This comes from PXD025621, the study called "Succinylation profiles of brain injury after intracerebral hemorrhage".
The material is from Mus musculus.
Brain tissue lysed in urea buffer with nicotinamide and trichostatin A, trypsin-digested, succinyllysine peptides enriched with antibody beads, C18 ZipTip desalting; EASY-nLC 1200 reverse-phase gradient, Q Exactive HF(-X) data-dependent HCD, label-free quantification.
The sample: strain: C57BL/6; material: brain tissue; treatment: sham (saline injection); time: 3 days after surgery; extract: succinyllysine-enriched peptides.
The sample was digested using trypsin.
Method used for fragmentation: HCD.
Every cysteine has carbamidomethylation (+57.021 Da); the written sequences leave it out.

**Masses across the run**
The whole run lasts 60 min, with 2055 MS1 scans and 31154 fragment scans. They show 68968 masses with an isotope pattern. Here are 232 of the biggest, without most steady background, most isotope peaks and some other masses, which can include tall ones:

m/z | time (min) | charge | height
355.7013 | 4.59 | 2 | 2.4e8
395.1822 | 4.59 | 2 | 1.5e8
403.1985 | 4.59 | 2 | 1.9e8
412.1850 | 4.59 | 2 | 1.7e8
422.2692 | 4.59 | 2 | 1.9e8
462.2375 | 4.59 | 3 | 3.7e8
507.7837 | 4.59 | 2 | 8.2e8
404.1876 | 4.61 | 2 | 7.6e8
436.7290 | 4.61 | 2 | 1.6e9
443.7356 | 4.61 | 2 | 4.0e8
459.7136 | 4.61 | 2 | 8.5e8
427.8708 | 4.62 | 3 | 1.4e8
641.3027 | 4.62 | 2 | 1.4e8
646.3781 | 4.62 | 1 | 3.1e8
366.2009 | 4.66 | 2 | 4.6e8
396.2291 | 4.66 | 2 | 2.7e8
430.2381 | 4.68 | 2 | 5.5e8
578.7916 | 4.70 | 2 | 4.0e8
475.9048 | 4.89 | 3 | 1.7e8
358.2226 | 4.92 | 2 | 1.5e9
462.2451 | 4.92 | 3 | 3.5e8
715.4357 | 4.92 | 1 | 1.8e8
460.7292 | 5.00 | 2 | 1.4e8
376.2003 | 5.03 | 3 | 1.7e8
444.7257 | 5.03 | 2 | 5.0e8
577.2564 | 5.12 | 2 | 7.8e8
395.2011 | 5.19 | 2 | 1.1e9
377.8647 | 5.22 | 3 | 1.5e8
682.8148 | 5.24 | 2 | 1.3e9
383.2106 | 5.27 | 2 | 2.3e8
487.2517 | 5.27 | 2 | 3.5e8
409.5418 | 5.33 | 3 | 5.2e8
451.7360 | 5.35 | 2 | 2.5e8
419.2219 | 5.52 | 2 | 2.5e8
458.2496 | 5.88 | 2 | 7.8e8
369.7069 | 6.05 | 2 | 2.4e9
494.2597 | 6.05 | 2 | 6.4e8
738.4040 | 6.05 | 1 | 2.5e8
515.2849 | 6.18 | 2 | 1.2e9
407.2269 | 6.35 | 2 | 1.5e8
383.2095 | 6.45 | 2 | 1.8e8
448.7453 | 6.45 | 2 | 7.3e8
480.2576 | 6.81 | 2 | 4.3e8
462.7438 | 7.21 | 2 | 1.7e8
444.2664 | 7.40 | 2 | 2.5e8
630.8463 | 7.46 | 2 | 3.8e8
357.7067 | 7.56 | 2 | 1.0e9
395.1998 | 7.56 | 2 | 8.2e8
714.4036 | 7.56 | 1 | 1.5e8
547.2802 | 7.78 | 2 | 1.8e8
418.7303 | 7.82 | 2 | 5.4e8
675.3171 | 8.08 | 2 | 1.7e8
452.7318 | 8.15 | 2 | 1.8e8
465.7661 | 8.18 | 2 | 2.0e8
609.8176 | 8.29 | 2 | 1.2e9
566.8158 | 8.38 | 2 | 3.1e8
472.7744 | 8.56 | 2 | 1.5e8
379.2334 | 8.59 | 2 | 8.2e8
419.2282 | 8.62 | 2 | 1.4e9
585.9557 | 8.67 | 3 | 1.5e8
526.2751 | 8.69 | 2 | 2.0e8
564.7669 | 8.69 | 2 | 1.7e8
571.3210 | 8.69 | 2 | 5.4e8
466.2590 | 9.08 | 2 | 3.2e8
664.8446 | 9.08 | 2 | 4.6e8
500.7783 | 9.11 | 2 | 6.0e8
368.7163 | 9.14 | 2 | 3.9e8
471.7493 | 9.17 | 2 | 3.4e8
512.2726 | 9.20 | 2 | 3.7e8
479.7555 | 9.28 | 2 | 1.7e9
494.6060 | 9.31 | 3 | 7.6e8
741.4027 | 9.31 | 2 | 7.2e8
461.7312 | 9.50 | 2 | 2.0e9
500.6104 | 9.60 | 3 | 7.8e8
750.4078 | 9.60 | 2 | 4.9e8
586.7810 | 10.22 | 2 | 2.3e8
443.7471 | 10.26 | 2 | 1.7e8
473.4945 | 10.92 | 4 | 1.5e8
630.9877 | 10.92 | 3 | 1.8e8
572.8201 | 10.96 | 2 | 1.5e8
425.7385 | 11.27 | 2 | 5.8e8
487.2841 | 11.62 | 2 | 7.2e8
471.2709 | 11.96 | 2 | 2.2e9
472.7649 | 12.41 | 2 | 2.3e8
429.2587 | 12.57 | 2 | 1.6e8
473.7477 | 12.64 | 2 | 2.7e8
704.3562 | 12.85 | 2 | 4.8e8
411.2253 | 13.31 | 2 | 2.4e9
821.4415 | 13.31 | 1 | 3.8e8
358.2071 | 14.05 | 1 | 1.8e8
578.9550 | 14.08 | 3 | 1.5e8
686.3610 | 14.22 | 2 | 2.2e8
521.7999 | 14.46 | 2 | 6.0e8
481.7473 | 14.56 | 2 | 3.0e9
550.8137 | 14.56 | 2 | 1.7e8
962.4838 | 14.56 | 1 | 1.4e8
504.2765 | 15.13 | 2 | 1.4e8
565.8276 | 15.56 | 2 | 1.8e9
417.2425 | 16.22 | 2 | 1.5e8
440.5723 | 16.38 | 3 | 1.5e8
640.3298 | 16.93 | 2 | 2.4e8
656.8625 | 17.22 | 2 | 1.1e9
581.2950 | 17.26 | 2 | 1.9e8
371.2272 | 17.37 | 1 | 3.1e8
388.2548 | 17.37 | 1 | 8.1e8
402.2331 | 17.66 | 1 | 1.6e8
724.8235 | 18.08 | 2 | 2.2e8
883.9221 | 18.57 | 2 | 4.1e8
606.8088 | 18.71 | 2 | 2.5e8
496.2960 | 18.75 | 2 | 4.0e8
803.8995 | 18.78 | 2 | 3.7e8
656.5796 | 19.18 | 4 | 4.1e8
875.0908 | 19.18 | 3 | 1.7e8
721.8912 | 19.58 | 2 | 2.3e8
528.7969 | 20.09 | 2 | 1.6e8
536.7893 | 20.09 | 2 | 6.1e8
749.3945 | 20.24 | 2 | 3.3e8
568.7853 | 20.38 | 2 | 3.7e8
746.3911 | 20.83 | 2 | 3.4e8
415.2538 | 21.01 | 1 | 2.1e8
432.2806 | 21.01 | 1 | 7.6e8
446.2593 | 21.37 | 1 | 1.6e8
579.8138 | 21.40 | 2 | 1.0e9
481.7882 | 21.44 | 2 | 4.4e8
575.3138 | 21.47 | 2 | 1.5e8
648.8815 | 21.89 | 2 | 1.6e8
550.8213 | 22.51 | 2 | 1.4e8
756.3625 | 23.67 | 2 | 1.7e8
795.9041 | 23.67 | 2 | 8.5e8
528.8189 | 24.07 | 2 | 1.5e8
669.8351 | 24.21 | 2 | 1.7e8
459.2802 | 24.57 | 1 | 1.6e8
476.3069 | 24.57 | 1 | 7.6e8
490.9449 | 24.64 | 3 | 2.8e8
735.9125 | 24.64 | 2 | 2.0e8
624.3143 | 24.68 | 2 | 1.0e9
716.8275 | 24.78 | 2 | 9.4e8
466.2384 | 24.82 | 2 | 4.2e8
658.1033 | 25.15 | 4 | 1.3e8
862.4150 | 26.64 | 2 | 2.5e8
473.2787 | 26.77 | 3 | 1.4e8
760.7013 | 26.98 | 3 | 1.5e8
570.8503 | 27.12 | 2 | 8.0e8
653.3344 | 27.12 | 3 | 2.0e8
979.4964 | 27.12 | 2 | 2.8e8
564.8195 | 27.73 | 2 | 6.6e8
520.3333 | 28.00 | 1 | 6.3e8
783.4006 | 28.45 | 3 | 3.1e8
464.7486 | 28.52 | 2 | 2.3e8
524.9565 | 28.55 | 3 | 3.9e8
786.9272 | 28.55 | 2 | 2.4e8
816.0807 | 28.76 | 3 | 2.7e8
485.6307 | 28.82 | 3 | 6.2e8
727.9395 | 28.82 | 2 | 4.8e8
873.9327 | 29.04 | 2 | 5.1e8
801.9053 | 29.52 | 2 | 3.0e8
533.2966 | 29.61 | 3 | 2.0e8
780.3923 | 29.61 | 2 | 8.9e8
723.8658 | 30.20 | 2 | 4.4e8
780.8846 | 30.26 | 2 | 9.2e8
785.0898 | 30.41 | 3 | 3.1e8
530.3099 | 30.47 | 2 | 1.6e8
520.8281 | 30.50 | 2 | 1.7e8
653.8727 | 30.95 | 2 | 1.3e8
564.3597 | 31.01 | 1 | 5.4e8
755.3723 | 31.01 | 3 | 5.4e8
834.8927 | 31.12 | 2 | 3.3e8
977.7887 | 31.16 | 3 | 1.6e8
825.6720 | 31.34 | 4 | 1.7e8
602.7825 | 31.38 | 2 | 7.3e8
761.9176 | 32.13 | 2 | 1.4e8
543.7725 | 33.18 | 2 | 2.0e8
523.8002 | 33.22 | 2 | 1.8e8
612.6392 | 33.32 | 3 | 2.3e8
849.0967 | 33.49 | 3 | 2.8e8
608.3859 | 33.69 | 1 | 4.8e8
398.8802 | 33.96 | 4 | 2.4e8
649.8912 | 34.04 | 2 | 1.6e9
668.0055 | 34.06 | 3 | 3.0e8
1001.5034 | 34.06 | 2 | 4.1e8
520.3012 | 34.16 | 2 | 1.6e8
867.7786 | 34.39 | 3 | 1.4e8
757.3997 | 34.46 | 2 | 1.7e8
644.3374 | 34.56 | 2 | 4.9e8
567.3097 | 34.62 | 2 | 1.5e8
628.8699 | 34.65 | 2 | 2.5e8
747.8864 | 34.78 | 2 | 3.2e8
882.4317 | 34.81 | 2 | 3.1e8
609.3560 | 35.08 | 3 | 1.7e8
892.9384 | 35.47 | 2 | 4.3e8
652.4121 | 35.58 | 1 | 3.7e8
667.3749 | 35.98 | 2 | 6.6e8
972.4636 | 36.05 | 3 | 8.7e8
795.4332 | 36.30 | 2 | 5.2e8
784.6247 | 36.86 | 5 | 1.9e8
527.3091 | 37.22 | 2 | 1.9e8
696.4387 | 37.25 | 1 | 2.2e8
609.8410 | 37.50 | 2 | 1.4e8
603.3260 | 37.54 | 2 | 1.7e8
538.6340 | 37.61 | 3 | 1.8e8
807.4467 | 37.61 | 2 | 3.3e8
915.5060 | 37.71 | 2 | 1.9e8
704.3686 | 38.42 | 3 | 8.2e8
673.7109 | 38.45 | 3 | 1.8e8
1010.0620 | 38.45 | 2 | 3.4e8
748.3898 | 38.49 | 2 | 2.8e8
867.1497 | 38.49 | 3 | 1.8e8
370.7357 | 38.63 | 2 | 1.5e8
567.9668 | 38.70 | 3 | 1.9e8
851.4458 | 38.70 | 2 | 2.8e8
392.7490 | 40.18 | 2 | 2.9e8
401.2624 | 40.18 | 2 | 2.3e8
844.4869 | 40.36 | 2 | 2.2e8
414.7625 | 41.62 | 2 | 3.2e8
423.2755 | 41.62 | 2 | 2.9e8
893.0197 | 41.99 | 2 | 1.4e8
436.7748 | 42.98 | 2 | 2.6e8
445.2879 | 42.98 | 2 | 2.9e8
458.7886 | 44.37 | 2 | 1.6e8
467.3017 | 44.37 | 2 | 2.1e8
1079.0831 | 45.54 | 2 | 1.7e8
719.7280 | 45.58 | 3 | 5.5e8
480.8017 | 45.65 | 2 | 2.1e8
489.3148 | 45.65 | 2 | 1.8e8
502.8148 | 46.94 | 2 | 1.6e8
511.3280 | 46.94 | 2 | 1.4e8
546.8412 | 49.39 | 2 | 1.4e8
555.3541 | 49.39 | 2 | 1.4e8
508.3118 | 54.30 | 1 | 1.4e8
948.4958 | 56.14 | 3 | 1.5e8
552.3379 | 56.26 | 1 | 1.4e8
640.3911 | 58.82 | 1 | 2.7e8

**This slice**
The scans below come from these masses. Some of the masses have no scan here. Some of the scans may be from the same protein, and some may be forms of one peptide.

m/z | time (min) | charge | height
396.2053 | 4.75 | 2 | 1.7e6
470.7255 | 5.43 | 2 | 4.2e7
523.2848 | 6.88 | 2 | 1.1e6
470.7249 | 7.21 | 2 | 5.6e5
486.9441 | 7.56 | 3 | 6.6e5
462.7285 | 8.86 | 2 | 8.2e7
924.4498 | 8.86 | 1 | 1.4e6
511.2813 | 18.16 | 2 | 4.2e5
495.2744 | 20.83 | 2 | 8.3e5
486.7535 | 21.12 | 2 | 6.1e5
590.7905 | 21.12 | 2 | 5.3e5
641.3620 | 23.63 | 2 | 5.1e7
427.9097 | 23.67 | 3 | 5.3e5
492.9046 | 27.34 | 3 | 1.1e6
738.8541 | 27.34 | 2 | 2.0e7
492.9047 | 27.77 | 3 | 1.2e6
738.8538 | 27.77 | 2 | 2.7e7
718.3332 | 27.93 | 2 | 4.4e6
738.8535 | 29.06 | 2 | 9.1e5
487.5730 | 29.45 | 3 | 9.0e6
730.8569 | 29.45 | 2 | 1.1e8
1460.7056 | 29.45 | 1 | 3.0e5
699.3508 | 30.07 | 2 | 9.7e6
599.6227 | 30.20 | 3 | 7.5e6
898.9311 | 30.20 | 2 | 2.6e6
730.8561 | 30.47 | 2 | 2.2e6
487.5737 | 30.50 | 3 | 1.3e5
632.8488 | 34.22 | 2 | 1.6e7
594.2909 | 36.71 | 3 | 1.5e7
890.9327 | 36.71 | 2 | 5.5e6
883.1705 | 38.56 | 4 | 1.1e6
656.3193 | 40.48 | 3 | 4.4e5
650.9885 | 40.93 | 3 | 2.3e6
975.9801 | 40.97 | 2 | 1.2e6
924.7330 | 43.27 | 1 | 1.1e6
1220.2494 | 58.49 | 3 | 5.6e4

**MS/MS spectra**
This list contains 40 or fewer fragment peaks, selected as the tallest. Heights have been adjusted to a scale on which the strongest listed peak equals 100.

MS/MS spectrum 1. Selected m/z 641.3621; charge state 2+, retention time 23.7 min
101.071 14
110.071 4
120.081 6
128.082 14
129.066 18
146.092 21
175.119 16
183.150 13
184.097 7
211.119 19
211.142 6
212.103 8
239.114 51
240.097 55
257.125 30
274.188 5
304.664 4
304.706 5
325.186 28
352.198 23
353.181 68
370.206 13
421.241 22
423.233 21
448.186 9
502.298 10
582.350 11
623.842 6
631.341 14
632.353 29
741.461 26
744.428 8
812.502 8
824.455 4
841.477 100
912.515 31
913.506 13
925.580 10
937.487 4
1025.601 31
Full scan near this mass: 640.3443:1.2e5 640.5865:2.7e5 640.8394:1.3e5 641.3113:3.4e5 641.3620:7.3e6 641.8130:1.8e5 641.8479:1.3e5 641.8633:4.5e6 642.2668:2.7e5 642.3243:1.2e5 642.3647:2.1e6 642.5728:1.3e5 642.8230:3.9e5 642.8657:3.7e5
Annotation: {"y1": 175.119, "y2": 274.188, "y3": 502.298, "y4": 631.341, "y5": 744.428, "y6": 841.477, "y6 2+": 421.241, "y7": 912.515, "y8": 1025.601, "b2": 257.125, "b3": 370.206, "y6-NH3": 824.455, "b2-H2O": 239.114, "b2-NH3": 240.097, "b3-H2O": 352.198, "b3-NH3": 353.181, "b4-H2O": 423.233, "a1": 101.071, "prec-H2O 2+": 632.353}
What it could be:
  QQLAPLEK(succ)VR | firm

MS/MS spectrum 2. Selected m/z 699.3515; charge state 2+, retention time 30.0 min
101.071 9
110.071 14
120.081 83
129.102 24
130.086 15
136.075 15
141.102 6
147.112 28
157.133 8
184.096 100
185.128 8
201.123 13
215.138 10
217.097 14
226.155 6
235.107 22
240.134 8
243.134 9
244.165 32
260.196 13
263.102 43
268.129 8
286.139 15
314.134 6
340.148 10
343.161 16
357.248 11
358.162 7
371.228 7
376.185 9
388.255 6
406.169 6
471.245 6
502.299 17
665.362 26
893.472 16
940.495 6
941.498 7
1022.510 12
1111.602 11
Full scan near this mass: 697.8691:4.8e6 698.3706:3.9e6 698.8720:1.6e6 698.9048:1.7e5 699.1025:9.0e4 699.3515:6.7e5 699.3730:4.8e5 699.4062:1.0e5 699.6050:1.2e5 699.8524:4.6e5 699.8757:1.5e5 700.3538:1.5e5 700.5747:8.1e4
Annotation: {"y1": 147.112, "y2": 260.196, "y3": 388.255, "y4": 502.299, "y5": 665.362, "y6": 893.472, "y7": 1022.510, "b2": 263.102, "b3": 376.185, "y1-H2O": 129.102, "y1-NH3": 130.086, "y3-NH3": 371.228, "a2": 235.107, "internal-LE-CO": 215.138, "internal-LE": 243.134, "internal-EK(succ)-H2O": 340.148, "internal-EK(succ)": 358.162, "internal-YNQ": 406.169, "internal-LEK(succ)": 471.245, "imm. Q": 101.071, "imm. F": 120.081, "imm. Y": 136.075}
What it could be:
  FDLEK(succ)YNQLK | firm

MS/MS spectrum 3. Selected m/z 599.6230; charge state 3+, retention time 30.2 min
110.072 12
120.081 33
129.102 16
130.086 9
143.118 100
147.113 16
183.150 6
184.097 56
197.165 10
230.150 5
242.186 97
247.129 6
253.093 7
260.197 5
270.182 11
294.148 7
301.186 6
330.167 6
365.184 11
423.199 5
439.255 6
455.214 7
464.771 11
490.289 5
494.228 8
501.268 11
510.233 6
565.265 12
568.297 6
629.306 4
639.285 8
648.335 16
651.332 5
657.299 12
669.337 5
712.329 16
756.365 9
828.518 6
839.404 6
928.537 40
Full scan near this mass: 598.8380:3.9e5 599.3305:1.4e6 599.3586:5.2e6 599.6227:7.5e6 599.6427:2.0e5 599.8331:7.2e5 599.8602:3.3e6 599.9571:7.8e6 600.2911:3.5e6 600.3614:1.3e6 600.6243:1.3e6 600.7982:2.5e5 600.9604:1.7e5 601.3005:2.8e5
Annotation: {"y1": 147.113, "y2": 294.148, "y3": 365.184, "y4": 494.228, "y5": 565.265, "y6": 712.329, "b4": 423.199, "b5": 510.233, "b6": 657.299, "b7": 756.365, "y1-H2O": 129.102, "y1-NH3": 130.086, "y2-CH4SO": 230.150, "y3-CH4SO": 301.186, "y5-CH4SO": 501.268, "y6-CH4SO": 648.335, "b6-H2O": 639.285, "b8-H2O": 839.404, "a2": 143.118, "a6": 629.306, "internal-HD": 253.093, "internal-TK(succ)": 330.167, "imm. H": 110.072, "imm. F": 120.081}
What it could be:
  GIHDSFVTK(succ)FAEAM(ox)K | firm

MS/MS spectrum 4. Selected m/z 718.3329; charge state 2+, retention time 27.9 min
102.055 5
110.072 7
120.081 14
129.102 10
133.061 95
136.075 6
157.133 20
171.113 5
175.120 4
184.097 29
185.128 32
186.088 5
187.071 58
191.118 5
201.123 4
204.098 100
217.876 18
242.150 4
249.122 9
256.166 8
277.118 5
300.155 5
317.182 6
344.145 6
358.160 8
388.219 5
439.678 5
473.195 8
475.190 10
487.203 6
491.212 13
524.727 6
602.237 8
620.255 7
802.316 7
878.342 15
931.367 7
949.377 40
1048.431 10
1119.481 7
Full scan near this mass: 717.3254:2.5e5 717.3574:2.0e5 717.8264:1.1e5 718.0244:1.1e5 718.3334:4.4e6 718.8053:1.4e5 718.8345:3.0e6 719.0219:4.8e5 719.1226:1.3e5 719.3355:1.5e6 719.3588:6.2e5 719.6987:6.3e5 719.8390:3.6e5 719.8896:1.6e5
Annotation: {"y1": 133.061, "y2": 204.098, "y3": 317.182, "y4": 388.219, "b3": 491.212, "b4": 620.255, "b6": 878.342, "b6 2+": 439.678, "b7": 949.377, "b7 2+": 475.190, "b8 2+": 524.727, "b9": 1119.481, "y2-H2O": 186.088, "y2-NH3": 187.071, "y3-NH3": 300.155, "b7-H2O": 931.367, "internal-AI-CO": 157.133, "internal-AV": 171.113, "internal-AI": 185.128, "internal-AVA": 242.150, "internal-AIA": 256.166, "internal-DK(succ)": 344.145, "internal-K(succ)E": 358.160, "internal-K(succ)EE": 487.203, "imm. E": 102.055, "imm. F": 120.081}
What it could be:
  FDK(succ)EEEAVAIAN | good

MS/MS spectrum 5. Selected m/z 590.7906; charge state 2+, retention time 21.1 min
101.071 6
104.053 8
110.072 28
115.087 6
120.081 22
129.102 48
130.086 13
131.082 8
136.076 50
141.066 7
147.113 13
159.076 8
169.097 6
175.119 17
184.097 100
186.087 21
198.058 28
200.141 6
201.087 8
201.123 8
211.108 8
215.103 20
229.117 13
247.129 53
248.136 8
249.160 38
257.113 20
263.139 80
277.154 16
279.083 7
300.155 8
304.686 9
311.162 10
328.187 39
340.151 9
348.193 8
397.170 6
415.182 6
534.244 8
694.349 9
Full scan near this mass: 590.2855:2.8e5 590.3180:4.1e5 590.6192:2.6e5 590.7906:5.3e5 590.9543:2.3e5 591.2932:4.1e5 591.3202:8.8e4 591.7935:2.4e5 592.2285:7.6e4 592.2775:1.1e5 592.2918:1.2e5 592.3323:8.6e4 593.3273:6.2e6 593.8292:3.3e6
Annotation: no ion series assigned
What it could be: no confident match

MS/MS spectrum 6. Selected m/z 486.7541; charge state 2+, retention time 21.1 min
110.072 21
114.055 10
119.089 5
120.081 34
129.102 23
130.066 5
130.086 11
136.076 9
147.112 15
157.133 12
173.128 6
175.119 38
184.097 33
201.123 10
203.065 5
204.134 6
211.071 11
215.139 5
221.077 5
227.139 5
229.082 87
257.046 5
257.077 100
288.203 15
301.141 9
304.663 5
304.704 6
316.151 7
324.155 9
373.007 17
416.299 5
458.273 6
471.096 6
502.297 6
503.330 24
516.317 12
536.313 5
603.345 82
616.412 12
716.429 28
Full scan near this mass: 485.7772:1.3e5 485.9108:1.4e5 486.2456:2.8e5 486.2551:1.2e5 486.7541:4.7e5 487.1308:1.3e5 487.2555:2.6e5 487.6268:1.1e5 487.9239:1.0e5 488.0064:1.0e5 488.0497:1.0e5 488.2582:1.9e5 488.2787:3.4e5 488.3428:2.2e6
Annotation: no ion series assigned
What it could be: no confident match

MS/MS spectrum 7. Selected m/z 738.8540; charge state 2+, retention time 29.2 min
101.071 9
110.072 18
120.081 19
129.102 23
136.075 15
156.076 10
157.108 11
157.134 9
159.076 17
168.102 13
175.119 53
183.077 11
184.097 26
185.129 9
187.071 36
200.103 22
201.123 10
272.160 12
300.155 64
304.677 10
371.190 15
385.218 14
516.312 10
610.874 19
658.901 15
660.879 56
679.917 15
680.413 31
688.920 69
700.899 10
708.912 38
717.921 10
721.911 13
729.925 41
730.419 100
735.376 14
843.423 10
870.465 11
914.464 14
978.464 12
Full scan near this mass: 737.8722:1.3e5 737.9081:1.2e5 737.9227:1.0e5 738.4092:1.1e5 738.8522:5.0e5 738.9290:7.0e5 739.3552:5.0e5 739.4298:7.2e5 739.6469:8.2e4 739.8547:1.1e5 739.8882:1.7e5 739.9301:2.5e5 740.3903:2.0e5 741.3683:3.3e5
Annotation: {"y1": 175.119, "y3": 516.312, "y7": 978.464, "b2": 187.071, "b3": 300.155, "b4": 371.190, "y1-H2O": 157.108, "y2-H2O": 385.218, "y6-CH4SO": 843.423, "a2": 159.076, "a3": 272.160, "imm. Q": 101.071}
What it could be:
  DAIAQAEM(ox)DLK(succ)R | firm

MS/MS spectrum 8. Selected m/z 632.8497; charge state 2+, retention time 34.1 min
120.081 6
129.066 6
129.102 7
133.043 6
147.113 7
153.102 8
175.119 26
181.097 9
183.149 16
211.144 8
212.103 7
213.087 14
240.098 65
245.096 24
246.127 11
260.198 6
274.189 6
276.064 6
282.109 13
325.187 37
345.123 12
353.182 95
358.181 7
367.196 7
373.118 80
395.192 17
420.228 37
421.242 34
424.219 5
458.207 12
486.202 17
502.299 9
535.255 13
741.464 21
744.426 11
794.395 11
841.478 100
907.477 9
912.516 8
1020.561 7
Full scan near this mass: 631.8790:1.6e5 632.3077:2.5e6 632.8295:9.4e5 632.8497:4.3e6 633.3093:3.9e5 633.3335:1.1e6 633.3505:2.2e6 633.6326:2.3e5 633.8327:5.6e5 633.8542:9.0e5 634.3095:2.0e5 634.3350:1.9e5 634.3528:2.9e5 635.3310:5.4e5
Relative to scan 1, this peptide measures about 17.02 Da lighter. The peaks in common include that scan's y1, y2, y3, y5, y6, y6 2+ and y7. Shifted by that mass: that scan's b2 to 240.098, b3 to 353.182.
Annotation: {"y1": 175.119, "y2": 274.189, "y3": 502.299, "y5": 744.426, "y6": 841.478, "y6 2+": 421.242, "y7": 912.516, "b2": 240.098, "b3": 353.182, "b4": 424.219, "a2": 212.103, "a3": 325.187, "internal-PL-CO": 183.149, "internal-PL": 211.144}
What it could be:
  (pyro)-QQLAPLEK(succ)VR | firm
Probable second peptide in the scan: PM(ox)ILGYWNVR [z=2] - b2 245.096, b3 358.181, y6 794.395, y7 907.477, y8 1020.561

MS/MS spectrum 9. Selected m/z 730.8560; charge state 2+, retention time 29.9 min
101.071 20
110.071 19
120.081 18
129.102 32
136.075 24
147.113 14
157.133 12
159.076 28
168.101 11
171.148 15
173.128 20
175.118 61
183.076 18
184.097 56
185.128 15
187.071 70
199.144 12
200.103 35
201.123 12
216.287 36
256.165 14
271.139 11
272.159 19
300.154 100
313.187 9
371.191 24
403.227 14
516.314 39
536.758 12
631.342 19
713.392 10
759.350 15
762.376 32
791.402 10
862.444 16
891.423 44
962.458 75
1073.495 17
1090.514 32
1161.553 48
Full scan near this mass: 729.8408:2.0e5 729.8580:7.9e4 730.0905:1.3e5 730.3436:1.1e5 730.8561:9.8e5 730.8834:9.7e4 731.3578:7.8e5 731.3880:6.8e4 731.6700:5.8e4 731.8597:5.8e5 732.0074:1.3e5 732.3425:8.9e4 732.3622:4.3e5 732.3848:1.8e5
Against scan 7, this peptide measures about 16.00 Da lighter. The peaks in common include that scan's b2, b3, b4, y1 and y3. Moved by the same mass: scan 7's y7 to 962.458.
Annotation: {"y1": 175.118, "y2": 403.227, "y3": 516.314, "y4": 631.342, "y5": 762.376, "y6": 891.423, "y7": 962.458, "y8": 1090.514, "y9": 1161.553, "b2": 187.071, "b3": 300.154, "b4": 371.191, "y8-NH3": 1073.495, "y8-H2O 2+": 536.758, "a2": 159.076, "a3": 272.159, "internal-AI-CO": 157.133, "internal-AI": 185.128, "internal-AQ": 200.103, "internal-AIA": 256.165, "internal-AQA": 271.139, "internal-IAQ": 313.187, "imm. Q": 101.071}
What it could be:
  DAIAQAEMDLK(succ)R | firm

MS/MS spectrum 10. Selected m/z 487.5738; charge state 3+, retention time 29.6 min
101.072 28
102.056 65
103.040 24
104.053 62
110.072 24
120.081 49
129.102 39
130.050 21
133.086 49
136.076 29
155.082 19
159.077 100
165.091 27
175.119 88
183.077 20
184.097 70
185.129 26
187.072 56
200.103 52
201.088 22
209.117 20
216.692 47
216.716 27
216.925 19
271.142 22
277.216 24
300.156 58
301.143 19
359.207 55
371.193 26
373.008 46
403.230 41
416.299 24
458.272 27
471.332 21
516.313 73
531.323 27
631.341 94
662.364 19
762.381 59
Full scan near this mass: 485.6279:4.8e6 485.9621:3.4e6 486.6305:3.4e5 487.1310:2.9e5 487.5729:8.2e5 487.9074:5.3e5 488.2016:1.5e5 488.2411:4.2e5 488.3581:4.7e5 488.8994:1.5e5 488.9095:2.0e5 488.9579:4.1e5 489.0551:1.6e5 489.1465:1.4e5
Same neutral mass as scan 9, at another charge and at about the same time. The peaks in common include scan 9's b2, b3, b4, y1, y2, y3, y4 and y5.
Annotation: {"y1": 175.119, "y2": 403.230, "y3": 516.313, "y4": 631.341, "y5": 762.381, "b2": 187.072, "b3": 300.156, "b4": 371.193, "a2": 159.077, "internal-AE-H2O": 183.077, "internal-AI": 185.129, "internal-AQ": 200.103, "internal-AE": 201.088, "internal-AQA": 271.142, "imm. Q": 101.072, "imm. E": 102.056, "imm. M": 104.053}
What it could be:
  DAIAQAEMDLK(succ)R | firm

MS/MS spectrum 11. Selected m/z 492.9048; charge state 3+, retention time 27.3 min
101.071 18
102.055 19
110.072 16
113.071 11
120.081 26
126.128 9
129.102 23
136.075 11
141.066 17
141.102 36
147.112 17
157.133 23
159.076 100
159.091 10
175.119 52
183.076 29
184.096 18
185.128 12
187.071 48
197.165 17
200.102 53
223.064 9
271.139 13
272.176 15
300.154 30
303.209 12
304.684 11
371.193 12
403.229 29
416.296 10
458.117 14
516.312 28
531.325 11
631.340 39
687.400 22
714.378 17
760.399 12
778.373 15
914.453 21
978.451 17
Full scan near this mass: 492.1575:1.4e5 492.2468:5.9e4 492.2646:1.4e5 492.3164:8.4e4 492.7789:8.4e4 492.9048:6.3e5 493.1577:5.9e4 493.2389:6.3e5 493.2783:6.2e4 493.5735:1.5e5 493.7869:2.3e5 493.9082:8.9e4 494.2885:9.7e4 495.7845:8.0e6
Same neutral mass as scan 7, at another charge, but 2 min earlier. Shared peaks include scan 7's b2, b3, b4, y1, y3 and y7.
Annotation: {"y1": 175.119, "y2": 403.229, "y3": 516.312, "y4": 631.340, "y5": 778.373, "y7": 978.451, "b2": 187.071, "b3": 300.154, "b4": 371.193, "y5-CH4SO": 714.378, "y7-CH4SO": 914.453, "a2": 159.076, "internal-AI-CO": 157.133, "internal-AI": 185.128, "internal-AQ": 200.102, "internal-AQA": 271.139, "imm. Q": 101.071, "imm. E": 102.055}
What it could be:
  DAIAQAEM(ox)DLK(succ)R | firm

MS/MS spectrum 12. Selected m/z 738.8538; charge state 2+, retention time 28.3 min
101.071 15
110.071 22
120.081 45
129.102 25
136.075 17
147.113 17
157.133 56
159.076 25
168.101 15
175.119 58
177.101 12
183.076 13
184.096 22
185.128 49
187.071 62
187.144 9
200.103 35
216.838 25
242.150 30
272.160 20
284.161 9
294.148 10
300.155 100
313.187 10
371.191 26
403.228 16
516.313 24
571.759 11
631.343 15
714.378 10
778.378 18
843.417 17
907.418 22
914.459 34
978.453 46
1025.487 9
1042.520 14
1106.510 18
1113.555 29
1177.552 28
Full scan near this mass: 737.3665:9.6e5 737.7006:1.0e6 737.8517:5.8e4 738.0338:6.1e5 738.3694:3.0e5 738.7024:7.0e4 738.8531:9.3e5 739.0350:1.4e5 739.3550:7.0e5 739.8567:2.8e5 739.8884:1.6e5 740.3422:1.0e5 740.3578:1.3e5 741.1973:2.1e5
Same precursor as scan 7. The peaks in common include that scan's b2, b3, b4, y1, y3 and y7.
Annotation: {"y1": 175.119, "y2": 403.228, "y3": 516.313, "y4": 631.343, "y5": 778.378, "y6": 907.418, "y7": 978.453, "y8": 1106.510, "y9": 1177.552, "b2": 187.071, "b3": 300.155, "b4": 371.191, "y5-CH4SO": 714.378, "y6-CH4SO": 843.417, "y7-CH4SO": 914.459, "y8-CH4SO": 1042.520, "y9-CH4SO": 1113.555, "a2": 159.076, "a3": 272.160, "internal-AI-CO": 157.133, "internal-AI": 185.128, "internal-AQ": 200.103, "internal-IAQ": 313.187, "imm. Q": 101.071}
What it could be:
  DAIAQAEM(ox)DLK(succ)R | firm

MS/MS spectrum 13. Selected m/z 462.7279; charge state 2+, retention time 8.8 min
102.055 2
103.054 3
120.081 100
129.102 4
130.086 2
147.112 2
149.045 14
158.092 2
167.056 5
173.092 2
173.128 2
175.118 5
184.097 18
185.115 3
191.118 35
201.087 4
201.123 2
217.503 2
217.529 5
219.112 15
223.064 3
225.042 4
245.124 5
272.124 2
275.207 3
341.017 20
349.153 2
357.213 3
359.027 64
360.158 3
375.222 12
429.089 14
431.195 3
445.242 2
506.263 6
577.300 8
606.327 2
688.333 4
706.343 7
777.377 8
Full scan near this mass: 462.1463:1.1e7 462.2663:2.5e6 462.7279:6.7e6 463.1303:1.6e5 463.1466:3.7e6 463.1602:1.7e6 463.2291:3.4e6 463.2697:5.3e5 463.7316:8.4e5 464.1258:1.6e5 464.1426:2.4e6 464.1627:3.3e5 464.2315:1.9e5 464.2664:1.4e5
Annotation: {"y1": 147.112, "y2": 375.222, "y3": 506.263, "y4": 577.300, "y5": 706.343, "y6": 777.377, "b2": 219.112, "y1-H2O": 129.102, "y1-NH3": 130.086, "y2-H2O": 357.213, "y5-H2O": 688.333, "a2": 191.118, "internal-AE-CO": 173.092, "internal-AE": 201.087, "internal-AEA": 272.124, "internal-MK(succ)": 360.158, "internal-AMK(succ)": 431.195, "imm. E": 102.055, "imm. F": 120.081}
What it could be:
  FAEAMK(succ)K | firm

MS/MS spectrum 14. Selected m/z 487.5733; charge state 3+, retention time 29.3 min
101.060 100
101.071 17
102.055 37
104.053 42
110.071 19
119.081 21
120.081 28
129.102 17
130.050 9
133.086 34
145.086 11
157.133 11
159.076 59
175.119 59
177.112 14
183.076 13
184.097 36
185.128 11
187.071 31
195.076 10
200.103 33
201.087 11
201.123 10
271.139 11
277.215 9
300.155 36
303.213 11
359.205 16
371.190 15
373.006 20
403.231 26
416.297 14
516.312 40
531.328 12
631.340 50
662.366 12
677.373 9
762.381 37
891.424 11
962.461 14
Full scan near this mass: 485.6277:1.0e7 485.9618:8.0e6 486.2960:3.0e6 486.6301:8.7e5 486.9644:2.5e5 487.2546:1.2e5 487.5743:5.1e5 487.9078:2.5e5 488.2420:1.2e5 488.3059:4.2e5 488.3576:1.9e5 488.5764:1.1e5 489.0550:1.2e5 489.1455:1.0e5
The same neutral mass as scan 9, at another charge. Recurring here: that scan's b4, y1, y2, y3, y4, y5, y6 and y7.
Annotation: {"y1": 175.119, "y2": 403.231, "y3": 516.312, "y4": 631.340, "y5": 762.381, "y6": 891.424, "y7": 962.461, "b2": 187.071, "b3": 300.155, "b4": 371.190, "a2": 159.076, "internal-AI-CO": 157.133, "internal-AE-H2O": 183.076, "internal-AI": 185.128, "internal-AQ": 200.103, "internal-AE": 201.087, "internal-AQA": 271.139, "imm. Q": 101.071, "imm. E": 102.055, "imm. M": 104.053}
What it could be:
  DAIAQAEMDLK(succ)R | firm

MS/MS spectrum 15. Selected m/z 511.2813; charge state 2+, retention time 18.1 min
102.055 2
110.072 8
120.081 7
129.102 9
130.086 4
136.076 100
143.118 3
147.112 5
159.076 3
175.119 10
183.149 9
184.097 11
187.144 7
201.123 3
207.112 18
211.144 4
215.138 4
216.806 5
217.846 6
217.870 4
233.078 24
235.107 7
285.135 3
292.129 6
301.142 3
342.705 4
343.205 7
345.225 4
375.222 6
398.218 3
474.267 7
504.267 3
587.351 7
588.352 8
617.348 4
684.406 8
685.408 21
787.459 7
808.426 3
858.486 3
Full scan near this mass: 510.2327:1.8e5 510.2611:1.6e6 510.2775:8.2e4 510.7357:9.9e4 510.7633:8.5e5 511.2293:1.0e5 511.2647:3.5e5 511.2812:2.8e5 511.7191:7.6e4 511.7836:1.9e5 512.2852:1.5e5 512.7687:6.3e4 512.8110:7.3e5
Annotation: {"y1": 147.112, "y2": 375.222, "y3": 504.267, "y4": 617.348, "y6": 787.459, "y7": 858.486, "b2": 235.107, "b3": 292.129, "y1-H2O": 129.102, "y1-NH3": 130.086, "a2": 207.112, "imm. E": 102.055, "imm. Y": 136.076}
What it could be:
  YAGLLEK(succ)K | firm

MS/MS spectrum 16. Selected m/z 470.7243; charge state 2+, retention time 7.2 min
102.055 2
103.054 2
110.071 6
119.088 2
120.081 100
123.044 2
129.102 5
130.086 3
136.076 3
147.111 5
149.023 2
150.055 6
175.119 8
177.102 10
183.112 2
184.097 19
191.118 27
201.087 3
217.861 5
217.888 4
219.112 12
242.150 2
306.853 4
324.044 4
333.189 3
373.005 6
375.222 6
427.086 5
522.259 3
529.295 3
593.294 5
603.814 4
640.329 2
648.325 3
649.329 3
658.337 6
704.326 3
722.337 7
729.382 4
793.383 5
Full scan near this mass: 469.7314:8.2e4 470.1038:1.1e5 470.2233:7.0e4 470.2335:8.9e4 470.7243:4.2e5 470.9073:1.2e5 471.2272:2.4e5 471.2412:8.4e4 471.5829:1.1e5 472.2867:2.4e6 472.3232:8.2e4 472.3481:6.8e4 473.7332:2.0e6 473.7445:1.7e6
Against scan 13, the neutral mass is about 15.99 Da heavier. Recurring here: scan 13's b2, y1 and y2. Shifted by that mass: that scan's y3 to 522.259, y4 to 593.294, y5 to 722.337.
Annotation: {"y1": 147.111, "y2": 375.222, "y3": 522.259, "y4": 593.294, "y5": 722.337, "b2": 219.112, "y1-H2O": 129.102, "y1-NH3": 130.086, "y4-CH4SO": 529.295, "y5-CH4SO": 658.337, "y5-H2O": 704.326, "a2": 191.118, "internal-AE": 201.087, "imm. E": 102.055, "imm. F": 120.081}
What it could be:
  FAEAM(ox)K(succ)K | firm

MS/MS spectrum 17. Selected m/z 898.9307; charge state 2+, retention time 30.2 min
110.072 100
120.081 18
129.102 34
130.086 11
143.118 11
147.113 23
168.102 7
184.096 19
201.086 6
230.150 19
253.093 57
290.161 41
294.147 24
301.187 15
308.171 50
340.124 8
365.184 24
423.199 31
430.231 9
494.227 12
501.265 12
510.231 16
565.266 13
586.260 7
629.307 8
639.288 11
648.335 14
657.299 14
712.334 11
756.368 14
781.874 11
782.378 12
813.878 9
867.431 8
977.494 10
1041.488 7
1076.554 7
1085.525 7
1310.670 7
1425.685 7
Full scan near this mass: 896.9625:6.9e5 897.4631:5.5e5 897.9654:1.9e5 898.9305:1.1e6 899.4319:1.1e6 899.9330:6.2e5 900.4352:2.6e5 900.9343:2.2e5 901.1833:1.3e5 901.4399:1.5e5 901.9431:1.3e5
The same neutral mass as scan 3, at another charge and at about the same time. The peaks in common include scan 3's b6, b7, y1, y2, y3, y4, y5 and y6.
Annotation: {"y1": 147.113, "y2": 294.147, "y3": 365.184, "y4": 494.227, "y5": 565.266, "y6": 712.334, "y8": 1041.488, "y13 2+": 813.878, "b3": 308.171, "b4": 423.199, "b5": 510.231, "b6": 657.299, "b7": 756.368, "b9": 1085.525, "y1-H2O": 129.102, "y1-NH3": 130.086, "y2-CH4SO": 230.150, "y3-CH4SO": 301.187, "y4-CH4SO": 430.231, "y5-CH4SO": 501.265, "y6-CH4SO": 648.335, "y8-CH4SO": 977.494, "y9-CH4SO": 1076.554, "y11-CH4SO": 1310.670, "y12-CH4SO": 1425.685, "y13-CH4SO 2+": 781.874, "b3-H2O": 290.161, "b6-H2O": 639.288, "a2": 143.118, "a6": 629.307, "internal-AE": 201.086, "internal-HD": 253.093, "internal-HDS": 340.124, "imm. H": 110.072, "imm. F": 120.081, "y13-CH4SO 2+ isotope": 782.378}
What it could be:
  GIHDSFVTK(succ)FAEAM(ox)K | firm

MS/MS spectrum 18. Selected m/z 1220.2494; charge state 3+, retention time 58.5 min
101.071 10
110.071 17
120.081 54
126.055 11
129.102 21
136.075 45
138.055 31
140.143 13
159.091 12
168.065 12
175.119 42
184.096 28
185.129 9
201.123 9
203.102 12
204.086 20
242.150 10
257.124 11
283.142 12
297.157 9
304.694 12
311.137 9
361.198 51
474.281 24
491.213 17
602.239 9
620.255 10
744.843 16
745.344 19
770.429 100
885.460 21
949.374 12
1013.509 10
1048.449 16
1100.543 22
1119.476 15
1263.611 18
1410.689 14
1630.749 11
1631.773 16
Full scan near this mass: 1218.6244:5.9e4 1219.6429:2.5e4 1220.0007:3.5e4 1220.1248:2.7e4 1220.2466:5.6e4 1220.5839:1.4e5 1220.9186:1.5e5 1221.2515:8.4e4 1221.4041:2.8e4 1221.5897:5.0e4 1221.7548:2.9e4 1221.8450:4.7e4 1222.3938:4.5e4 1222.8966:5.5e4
Against scan 4, this peptide measures about 2223.08 Da heavier. The peaks in common include scan 4's b3, b4, b7 and b9.
Annotation: {"y1": 175.119, "y2": 361.198, "y3": 474.281, "y6": 770.429, "y7": 885.460, "y8": 1013.509, "y9": 1100.543, "y10": 1263.611, "y11": 1410.689, "y13": 1630.749, "b3": 491.213, "b4": 620.255, "b7": 949.374, "b8": 1048.449, "b9": 1119.476, "b13 2+": 744.843, "b4-H2O": 602.239, "internal-AI": 185.129, "internal-QI": 242.150, "internal-ANA": 257.124, "internal-YF-CO": 283.142, "internal-PAQ": 297.157, "internal-YF": 311.137, "imm. Q": 101.071, "imm. F": 120.081, "imm. Y": 136.075, "imm. W": 159.091, "b13 2+ isotope": 745.344}
What it could be:
  FDK(succ)EEEAVAIANAAEVGLAGYFYSQDPAQIWR | firm

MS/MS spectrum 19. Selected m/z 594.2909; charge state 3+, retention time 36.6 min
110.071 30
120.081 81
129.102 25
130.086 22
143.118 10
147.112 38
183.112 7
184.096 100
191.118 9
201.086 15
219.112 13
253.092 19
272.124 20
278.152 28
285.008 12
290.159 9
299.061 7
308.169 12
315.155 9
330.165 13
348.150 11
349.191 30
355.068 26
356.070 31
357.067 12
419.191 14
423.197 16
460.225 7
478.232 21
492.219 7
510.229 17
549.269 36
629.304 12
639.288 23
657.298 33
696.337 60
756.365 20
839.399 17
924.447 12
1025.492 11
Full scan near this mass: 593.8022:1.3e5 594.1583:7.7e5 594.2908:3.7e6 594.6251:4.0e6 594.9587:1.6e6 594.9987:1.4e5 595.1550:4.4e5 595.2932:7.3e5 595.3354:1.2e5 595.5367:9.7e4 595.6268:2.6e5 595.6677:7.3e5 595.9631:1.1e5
Against scan 17, this peptide measures about 16.00 Da lighter. The peaks in common include that scan's b3, b4, b5, b6, b7 and y1. Moved by the same mass: that scan's y2 to 278.152, y3 to 349.191, y4 to 478.232, y5 to 549.269, y6 to 696.337.
Annotation: {"y1": 147.112, "y2": 278.152, "y3": 349.191, "y4": 478.232, "y5": 549.269, "y6": 696.337, "y7": 924.447, "y8": 1025.492, "b3": 308.169, "b4": 423.197, "b5": 510.229, "b6": 657.298, "b7": 756.365, "y1-H2O": 129.102, "y1-NH3": 130.086, "y4-H2O": 460.225, "b3-H2O": 290.159, "b5-H2O": 492.219, "b6-H2O": 639.288, "b8-H2O": 839.399, "a2": 143.118, "a6": 629.304, "internal-FA-CO": 191.118, "internal-AE": 201.086, "internal-FA": 219.112, "internal-HD": 253.092, "internal-AEA": 272.124, "internal-TK(succ)": 330.165, "internal-FAEA": 419.191, "imm. H": 110.071, "imm. F": 120.081}
What it could be:
  GIHDSFVTK(succ)FAEAMK | firm

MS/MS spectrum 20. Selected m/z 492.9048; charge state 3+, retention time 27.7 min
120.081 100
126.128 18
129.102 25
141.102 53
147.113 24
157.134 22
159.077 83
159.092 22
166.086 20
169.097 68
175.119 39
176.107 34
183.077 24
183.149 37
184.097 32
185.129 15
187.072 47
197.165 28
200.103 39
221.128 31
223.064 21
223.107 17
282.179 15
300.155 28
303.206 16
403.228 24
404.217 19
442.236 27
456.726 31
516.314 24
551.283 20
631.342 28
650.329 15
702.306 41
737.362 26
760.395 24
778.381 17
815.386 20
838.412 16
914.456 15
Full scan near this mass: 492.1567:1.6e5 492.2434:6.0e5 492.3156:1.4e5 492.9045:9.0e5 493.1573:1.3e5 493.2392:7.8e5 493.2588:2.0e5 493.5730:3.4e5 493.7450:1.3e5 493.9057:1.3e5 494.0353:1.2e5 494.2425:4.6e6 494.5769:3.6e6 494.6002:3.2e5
The same precursor as scan 11 and at about the same time. Recurring here: that scan's b2, b3, y1, y2, y3, y4 and y5.
Annotation: {"y1": 175.119, "y2": 403.228, "y3": 516.314, "y4": 631.342, "y5": 778.381, "b2": 187.072, "b3": 300.155, "y7-CH4SO": 914.456, "a2": 159.077}
What it could be:
  DAIAQAEM(ox)DLK(succ)R | firm

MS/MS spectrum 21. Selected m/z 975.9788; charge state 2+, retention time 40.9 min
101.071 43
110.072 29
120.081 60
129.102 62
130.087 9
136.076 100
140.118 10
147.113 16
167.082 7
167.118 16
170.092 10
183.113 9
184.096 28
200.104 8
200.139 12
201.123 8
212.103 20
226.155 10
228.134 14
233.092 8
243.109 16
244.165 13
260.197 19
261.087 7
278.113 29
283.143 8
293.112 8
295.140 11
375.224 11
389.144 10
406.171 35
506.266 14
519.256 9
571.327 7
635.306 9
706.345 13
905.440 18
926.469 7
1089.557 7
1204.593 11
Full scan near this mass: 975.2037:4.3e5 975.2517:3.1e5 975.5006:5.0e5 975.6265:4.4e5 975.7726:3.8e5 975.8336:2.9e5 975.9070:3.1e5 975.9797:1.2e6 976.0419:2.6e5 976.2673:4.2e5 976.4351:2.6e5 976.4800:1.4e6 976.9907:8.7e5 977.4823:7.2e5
Annotation: {"y1": 147.113, "y2": 260.197, "y3": 375.224, "y4": 506.266, "y5": 635.306, "y6": 706.345, "y8": 905.440, "y10": 1089.557, "y11": 1204.593, "b2": 278.113, "b3": 406.171, "b4": 519.256, "y1-H2O": 129.102, "y1-NH3": 130.087, "b2-NH3": 261.087, "b3-NH3": 389.144, "internal-AQ": 200.104, "internal-NQ": 243.109, "imm. Q": 101.071, "imm. Y": 136.076}
What it could be:
  YNQLK(succ)DAIAQAEMDLK | firm

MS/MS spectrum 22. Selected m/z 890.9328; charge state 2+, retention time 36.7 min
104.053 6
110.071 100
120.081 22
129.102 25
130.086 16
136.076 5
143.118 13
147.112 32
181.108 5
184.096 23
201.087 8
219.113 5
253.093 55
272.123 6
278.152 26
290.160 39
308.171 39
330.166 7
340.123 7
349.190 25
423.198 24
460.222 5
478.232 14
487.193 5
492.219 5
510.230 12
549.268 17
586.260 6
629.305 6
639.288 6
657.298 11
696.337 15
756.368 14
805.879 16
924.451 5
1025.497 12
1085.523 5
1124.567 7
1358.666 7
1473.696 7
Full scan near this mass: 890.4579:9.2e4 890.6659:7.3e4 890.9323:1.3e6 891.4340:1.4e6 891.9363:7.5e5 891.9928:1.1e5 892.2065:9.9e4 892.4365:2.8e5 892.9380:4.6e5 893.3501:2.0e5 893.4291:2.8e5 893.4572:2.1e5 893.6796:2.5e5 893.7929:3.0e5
The same neutral mass as scan 19, in a different charge state and at about the same time. Recurring here: scan 19's y1, y2, y3, y4, y5, y6, y7 and y8.
Annotation: {"y1": 147.112, "y2": 278.152, "y3": 349.190, "y4": 478.232, "y5": 549.268, "y6": 696.337, "y7": 924.451, "y8": 1025.497, "y9": 1124.567, "y11": 1358.666, "y12": 1473.696, "y13 2+": 805.879, "b3": 308.171, "b4": 423.198, "b5": 510.230, "b6": 657.298, "b7": 756.368, "b9": 1085.523, "y1-H2O": 129.102, "y1-NH3": 130.086, "y4-H2O": 460.222, "b3-H2O": 290.160, "b5-H2O": 492.219, "b6-H2O": 639.288, "a2": 143.118, "a6": 629.305, "internal-AE": 201.087, "internal-FA": 219.113, "internal-HD": 253.093, "internal-AEA": 272.123, "internal-TK(succ)": 330.166, "internal-HDS": 340.123, "internal-HDSF": 487.193, "imm. M": 104.053, "imm. H": 110.071, "imm. F": 120.081}
What it could be:
  GIHDSFVTK(succ)FAEAMK | firm

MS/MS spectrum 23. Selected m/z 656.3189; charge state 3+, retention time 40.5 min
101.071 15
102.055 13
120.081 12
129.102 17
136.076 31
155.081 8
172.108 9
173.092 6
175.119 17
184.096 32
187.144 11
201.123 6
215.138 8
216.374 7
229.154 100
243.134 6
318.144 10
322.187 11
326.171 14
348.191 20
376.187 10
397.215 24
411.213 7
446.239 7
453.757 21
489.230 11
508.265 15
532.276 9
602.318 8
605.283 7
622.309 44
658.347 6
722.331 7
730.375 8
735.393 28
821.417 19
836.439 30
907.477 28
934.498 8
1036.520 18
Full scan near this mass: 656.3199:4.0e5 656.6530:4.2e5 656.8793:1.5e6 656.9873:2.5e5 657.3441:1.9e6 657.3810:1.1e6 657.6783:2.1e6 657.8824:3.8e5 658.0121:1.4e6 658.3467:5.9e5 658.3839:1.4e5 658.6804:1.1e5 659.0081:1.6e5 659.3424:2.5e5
Annotation: {"y6": 722.331, "y1-H2O": 129.102, "imm. Q": 101.071, "imm. E": 102.055, "imm. Y": 136.076}
What it could be:
  YNQLK(succ)DAIAQAEM(ox)DLK | tentative
  YNQLKDAIAQAEM(ox)DLK(succ) | speculative
The doubt is over which residue is modified.

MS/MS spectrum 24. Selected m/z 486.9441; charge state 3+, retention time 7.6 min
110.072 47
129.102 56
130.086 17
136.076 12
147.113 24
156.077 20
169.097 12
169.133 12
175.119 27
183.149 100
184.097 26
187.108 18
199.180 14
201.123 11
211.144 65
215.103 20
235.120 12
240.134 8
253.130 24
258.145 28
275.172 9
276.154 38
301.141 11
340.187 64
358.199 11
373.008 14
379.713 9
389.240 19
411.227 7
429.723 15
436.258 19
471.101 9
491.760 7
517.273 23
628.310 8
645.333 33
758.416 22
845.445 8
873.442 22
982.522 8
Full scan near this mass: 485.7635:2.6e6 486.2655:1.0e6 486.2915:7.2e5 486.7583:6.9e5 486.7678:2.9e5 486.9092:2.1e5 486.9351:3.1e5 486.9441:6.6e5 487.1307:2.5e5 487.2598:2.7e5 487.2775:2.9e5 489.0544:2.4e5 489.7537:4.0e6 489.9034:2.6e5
Annotation: {"y1": 175.119, "y7": 845.445, "y8": 982.522, "y8 2+": 491.760, "a2": 199.180, "imm. H": 110.072}
What it could be:
  ILLHHAANSVK(succ)R | good

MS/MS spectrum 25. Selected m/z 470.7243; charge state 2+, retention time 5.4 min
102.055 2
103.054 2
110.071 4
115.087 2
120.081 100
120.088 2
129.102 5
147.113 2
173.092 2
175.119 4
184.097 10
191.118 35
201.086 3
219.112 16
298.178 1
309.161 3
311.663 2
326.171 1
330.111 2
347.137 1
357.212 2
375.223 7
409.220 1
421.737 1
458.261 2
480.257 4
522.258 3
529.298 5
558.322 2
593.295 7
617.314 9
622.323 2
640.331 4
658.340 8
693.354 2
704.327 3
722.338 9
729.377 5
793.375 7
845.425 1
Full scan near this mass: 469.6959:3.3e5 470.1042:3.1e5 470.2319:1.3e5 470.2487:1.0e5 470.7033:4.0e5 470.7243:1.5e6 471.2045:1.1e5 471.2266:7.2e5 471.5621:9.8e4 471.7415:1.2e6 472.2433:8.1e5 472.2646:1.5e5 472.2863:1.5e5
Same precursor as scan 16, but 2 min earlier. Shared peaks include scan 16's b2, y1, y2, y3, y4 and y5.
Annotation: {"y1": 147.113, "y2": 375.223, "y3": 522.258, "y4": 593.295, "y5": 722.338, "y6": 793.375, "b2": 219.112, "y1-H2O": 129.102, "y2-H2O": 357.212, "y3-CH4SO": 458.261, "y4-CH4SO": 529.298, "y5-CH4SO": 658.340, "y5-H2O": 704.327, "y6-CH4SO": 729.377, "a2": 191.118, "internal-AE-CO": 173.092, "internal-AE": 201.086, "imm. E": 102.055, "imm. F": 120.081}
What it could be:
  FAEAM(ox)K(succ)K | firm

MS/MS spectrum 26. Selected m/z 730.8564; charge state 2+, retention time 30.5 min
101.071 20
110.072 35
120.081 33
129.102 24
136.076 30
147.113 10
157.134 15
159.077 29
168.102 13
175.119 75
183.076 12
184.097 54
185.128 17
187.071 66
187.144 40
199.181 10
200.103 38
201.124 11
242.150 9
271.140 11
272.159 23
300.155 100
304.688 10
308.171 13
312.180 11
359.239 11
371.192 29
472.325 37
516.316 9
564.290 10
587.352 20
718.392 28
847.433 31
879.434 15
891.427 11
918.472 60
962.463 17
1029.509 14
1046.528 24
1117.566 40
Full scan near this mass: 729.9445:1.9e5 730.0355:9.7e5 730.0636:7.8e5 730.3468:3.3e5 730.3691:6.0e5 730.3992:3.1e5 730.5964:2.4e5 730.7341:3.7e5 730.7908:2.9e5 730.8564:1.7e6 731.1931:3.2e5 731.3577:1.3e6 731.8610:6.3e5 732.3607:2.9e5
The same neutral mass as scan 14, in a different charge state. Shared peaks include scan 14's b2, b3, b4, y1, y3, y6 and y7.
Annotation: {"y1": 175.119, "y3": 516.316, "y6": 891.427, "y7": 962.463, "b2": 187.071, "b3": 300.155, "b4": 371.192, "a2": 159.077, "a3": 272.159, "internal-AQA": 271.140, "imm. Q": 101.071}
What it could be:
  DAIAQAEMDLK(succ)R | firm

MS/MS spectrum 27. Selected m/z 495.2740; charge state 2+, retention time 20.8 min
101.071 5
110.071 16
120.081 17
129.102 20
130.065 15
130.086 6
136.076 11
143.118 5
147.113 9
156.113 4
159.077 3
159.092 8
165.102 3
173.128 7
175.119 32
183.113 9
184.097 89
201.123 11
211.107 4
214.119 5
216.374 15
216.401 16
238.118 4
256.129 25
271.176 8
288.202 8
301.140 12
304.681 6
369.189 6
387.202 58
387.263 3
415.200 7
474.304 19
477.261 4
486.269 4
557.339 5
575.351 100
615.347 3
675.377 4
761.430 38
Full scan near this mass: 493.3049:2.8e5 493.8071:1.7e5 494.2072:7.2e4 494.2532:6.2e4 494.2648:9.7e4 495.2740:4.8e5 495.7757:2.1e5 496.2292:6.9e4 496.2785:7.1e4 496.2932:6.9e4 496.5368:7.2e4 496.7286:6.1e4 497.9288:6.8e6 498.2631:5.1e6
Annotation: {"y1": 175.119, "y2": 288.202, "y4": 474.304, "y5": 575.351, "y6": 761.430, "b2": 415.200, "y2-NH3": 271.176, "y5-H2O": 557.339, "a1": 201.123, "a2": 387.202, "prec-H2O 2+": 486.269, "imm. W": 159.092}
What it could be:
  K(succ)WTSVIR | firm

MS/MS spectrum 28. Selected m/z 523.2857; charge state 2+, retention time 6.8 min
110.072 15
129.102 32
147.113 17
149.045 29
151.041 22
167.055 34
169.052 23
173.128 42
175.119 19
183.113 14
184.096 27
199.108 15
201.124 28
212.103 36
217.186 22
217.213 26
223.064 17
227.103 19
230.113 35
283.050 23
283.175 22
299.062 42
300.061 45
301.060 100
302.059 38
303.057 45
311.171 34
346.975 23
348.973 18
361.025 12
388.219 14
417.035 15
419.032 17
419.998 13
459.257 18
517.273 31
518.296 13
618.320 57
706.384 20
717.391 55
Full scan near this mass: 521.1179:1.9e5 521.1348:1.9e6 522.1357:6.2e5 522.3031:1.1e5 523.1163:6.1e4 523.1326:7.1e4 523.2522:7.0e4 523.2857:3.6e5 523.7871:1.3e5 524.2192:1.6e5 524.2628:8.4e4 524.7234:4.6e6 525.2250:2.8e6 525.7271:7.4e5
Annotation: {"y1": 175.119, "y4": 517.273, "y5": 618.320, "y6": 717.391, "y8 2+": 459.257, "b3": 230.113, "b3-H2O": 212.103, "b4-H2O": 311.171}
What it could be:
  GATVVTGGK(succ)R | firm

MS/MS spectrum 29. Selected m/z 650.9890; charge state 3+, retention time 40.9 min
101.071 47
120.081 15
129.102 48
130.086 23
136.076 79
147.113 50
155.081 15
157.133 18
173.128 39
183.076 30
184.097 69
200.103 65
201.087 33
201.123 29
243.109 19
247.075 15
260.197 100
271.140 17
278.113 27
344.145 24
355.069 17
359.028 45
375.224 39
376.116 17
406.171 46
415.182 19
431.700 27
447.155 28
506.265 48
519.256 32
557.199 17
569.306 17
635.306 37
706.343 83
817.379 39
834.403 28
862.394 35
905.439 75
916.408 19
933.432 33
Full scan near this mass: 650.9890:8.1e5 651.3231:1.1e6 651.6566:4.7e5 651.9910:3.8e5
Same neutral mass as scan 21, in a different charge state and at about the same time. Shared peaks include scan 21's b4, y1, y2, y3, y4, y5, y6 and y8.
Annotation: {"y1": 147.113, "y2": 260.197, "y3": 375.224, "y4": 506.265, "y5": 635.306, "y6": 706.343, "y7": 834.403, "y8": 905.439, "b2": 278.113, "b3": 406.171, "b4": 519.256, "b6": 862.394, "b6 2+": 431.700, "b7": 933.432, "y1-H2O": 129.102, "y1-NH3": 130.086, "y7-NH3": 817.379, "b7-NH3": 916.408, "internal-AE-H2O": 183.076, "internal-AQ": 200.103, "internal-AE": 201.087, "internal-NQ": 243.109, "internal-MD": 247.075, "internal-AQA": 271.140, "internal-K(succ)D": 344.145, "internal-EMD": 376.116, "internal-K(succ)DA": 415.182, "internal-AEMD": 447.155, "imm. Q": 101.071, "imm. Y": 136.076}
What it could be:
  YNQLK(succ)DAIAQAEMDLK | firm

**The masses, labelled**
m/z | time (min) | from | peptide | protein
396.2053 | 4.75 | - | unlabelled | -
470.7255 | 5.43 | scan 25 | FAEAM(ox)K(succ)K | Aldh5a1
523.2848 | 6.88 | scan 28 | GATVVTGGK(succ)R | Aldh5a1
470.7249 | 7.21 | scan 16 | FAEAM(ox)K(succ)K | Aldh5a1
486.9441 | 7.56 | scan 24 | ILLHHAANSVK(succ)R | Aldh5a1
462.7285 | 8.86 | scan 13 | FAEAMK(succ)K | Aldh5a1
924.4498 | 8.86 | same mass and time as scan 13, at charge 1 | FAEAMK(succ)K | Aldh5a1
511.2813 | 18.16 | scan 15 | YAGLLEK(succ)K | Pafah1b1
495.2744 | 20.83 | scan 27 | K(succ)WTSVIR | Pafah1b1
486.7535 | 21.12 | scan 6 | unlabelled | -
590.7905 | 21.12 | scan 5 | unlabelled | -
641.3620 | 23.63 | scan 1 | QQLAPLEK(succ)VR | Mcu
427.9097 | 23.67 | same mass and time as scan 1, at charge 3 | QQLAPLEK(succ)VR | Mcu
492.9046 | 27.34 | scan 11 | DAIAQAEM(ox)DLK(succ)R | Mcu
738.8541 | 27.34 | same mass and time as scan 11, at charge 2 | DAIAQAEM(ox)DLK(succ)R | Mcu
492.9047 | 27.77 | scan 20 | DAIAQAEM(ox)DLK(succ)R | Mcu
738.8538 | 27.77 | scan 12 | DAIAQAEM(ox)DLK(succ)R | Mcu
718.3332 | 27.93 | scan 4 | FDK(succ)EEEAVAIAN | Aldh5a1
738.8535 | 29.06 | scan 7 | DAIAQAEM(ox)DLK(succ)R | Mcu
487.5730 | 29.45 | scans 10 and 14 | DAIAQAEMDLK(succ)R | Mcu
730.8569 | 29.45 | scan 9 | DAIAQAEMDLK(succ)R | Mcu
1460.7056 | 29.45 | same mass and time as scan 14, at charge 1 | DAIAQAEMDLK(succ)R | Mcu
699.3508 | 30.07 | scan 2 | FDLEK(succ)YNQLK | Mcu
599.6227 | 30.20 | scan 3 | GIHDSFVTK(succ)FAEAM(ox)K | Aldh5a1
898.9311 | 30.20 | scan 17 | GIHDSFVTK(succ)FAEAM(ox)K | Aldh5a1
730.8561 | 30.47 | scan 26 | DAIAQAEMDLK(succ)R | Mcu
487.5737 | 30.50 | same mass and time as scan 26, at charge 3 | DAIAQAEMDLK(succ)R | Mcu
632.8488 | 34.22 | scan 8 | (pyro)-QQLAPLEK(succ)VR | Mcu
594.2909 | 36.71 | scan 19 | GIHDSFVTK(succ)FAEAMK | Aldh5a1
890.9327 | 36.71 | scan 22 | GIHDSFVTK(succ)FAEAMK | Aldh5a1
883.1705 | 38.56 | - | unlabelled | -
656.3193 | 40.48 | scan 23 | YNQLK(succ)DAIAQAEM(ox)DLK (only a guess) | Mcu, if the peptide is right
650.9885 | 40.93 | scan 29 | YNQLK(succ)DAIAQAEMDLK | Mcu
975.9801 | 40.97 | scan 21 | YNQLK(succ)DAIAQAEMDLK | Mcu
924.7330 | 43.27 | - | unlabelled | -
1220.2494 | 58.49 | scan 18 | FDK(succ)EEEAVAIANAAEVGLAGYFYSQDPAQIWR | Aldh5a1

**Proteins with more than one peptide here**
- Scans 1, 2, 7, 8, 9, 10, 11, 12, 14, 20, 21, 26 and 29: 4 peptides of Calcium uniporter protein, mitochondrial (Mcu, Q3UMR5). These scans cover residues 211-220 and 311-332 of its 350 residues. Scan 23 may belong here too.
- Scans 3, 4, 13, 16, 17, 18, 19, 22, 24, 25 and 28: 6 peptides of Succinate-semialdehyde dehydrogenase, mitochondrial (Aldh5a1, Q8BWF0). These scans cover residues 279-290, 339-354, 391-400 and 437-468 of its 523 residues.
- Scans 15 and 27: 2 peptides of Platelet-activating factor acetylhydrolase IB subunit beta (Pafah1b1, P63005). These scans cover residues 47-60 of its 410 residues.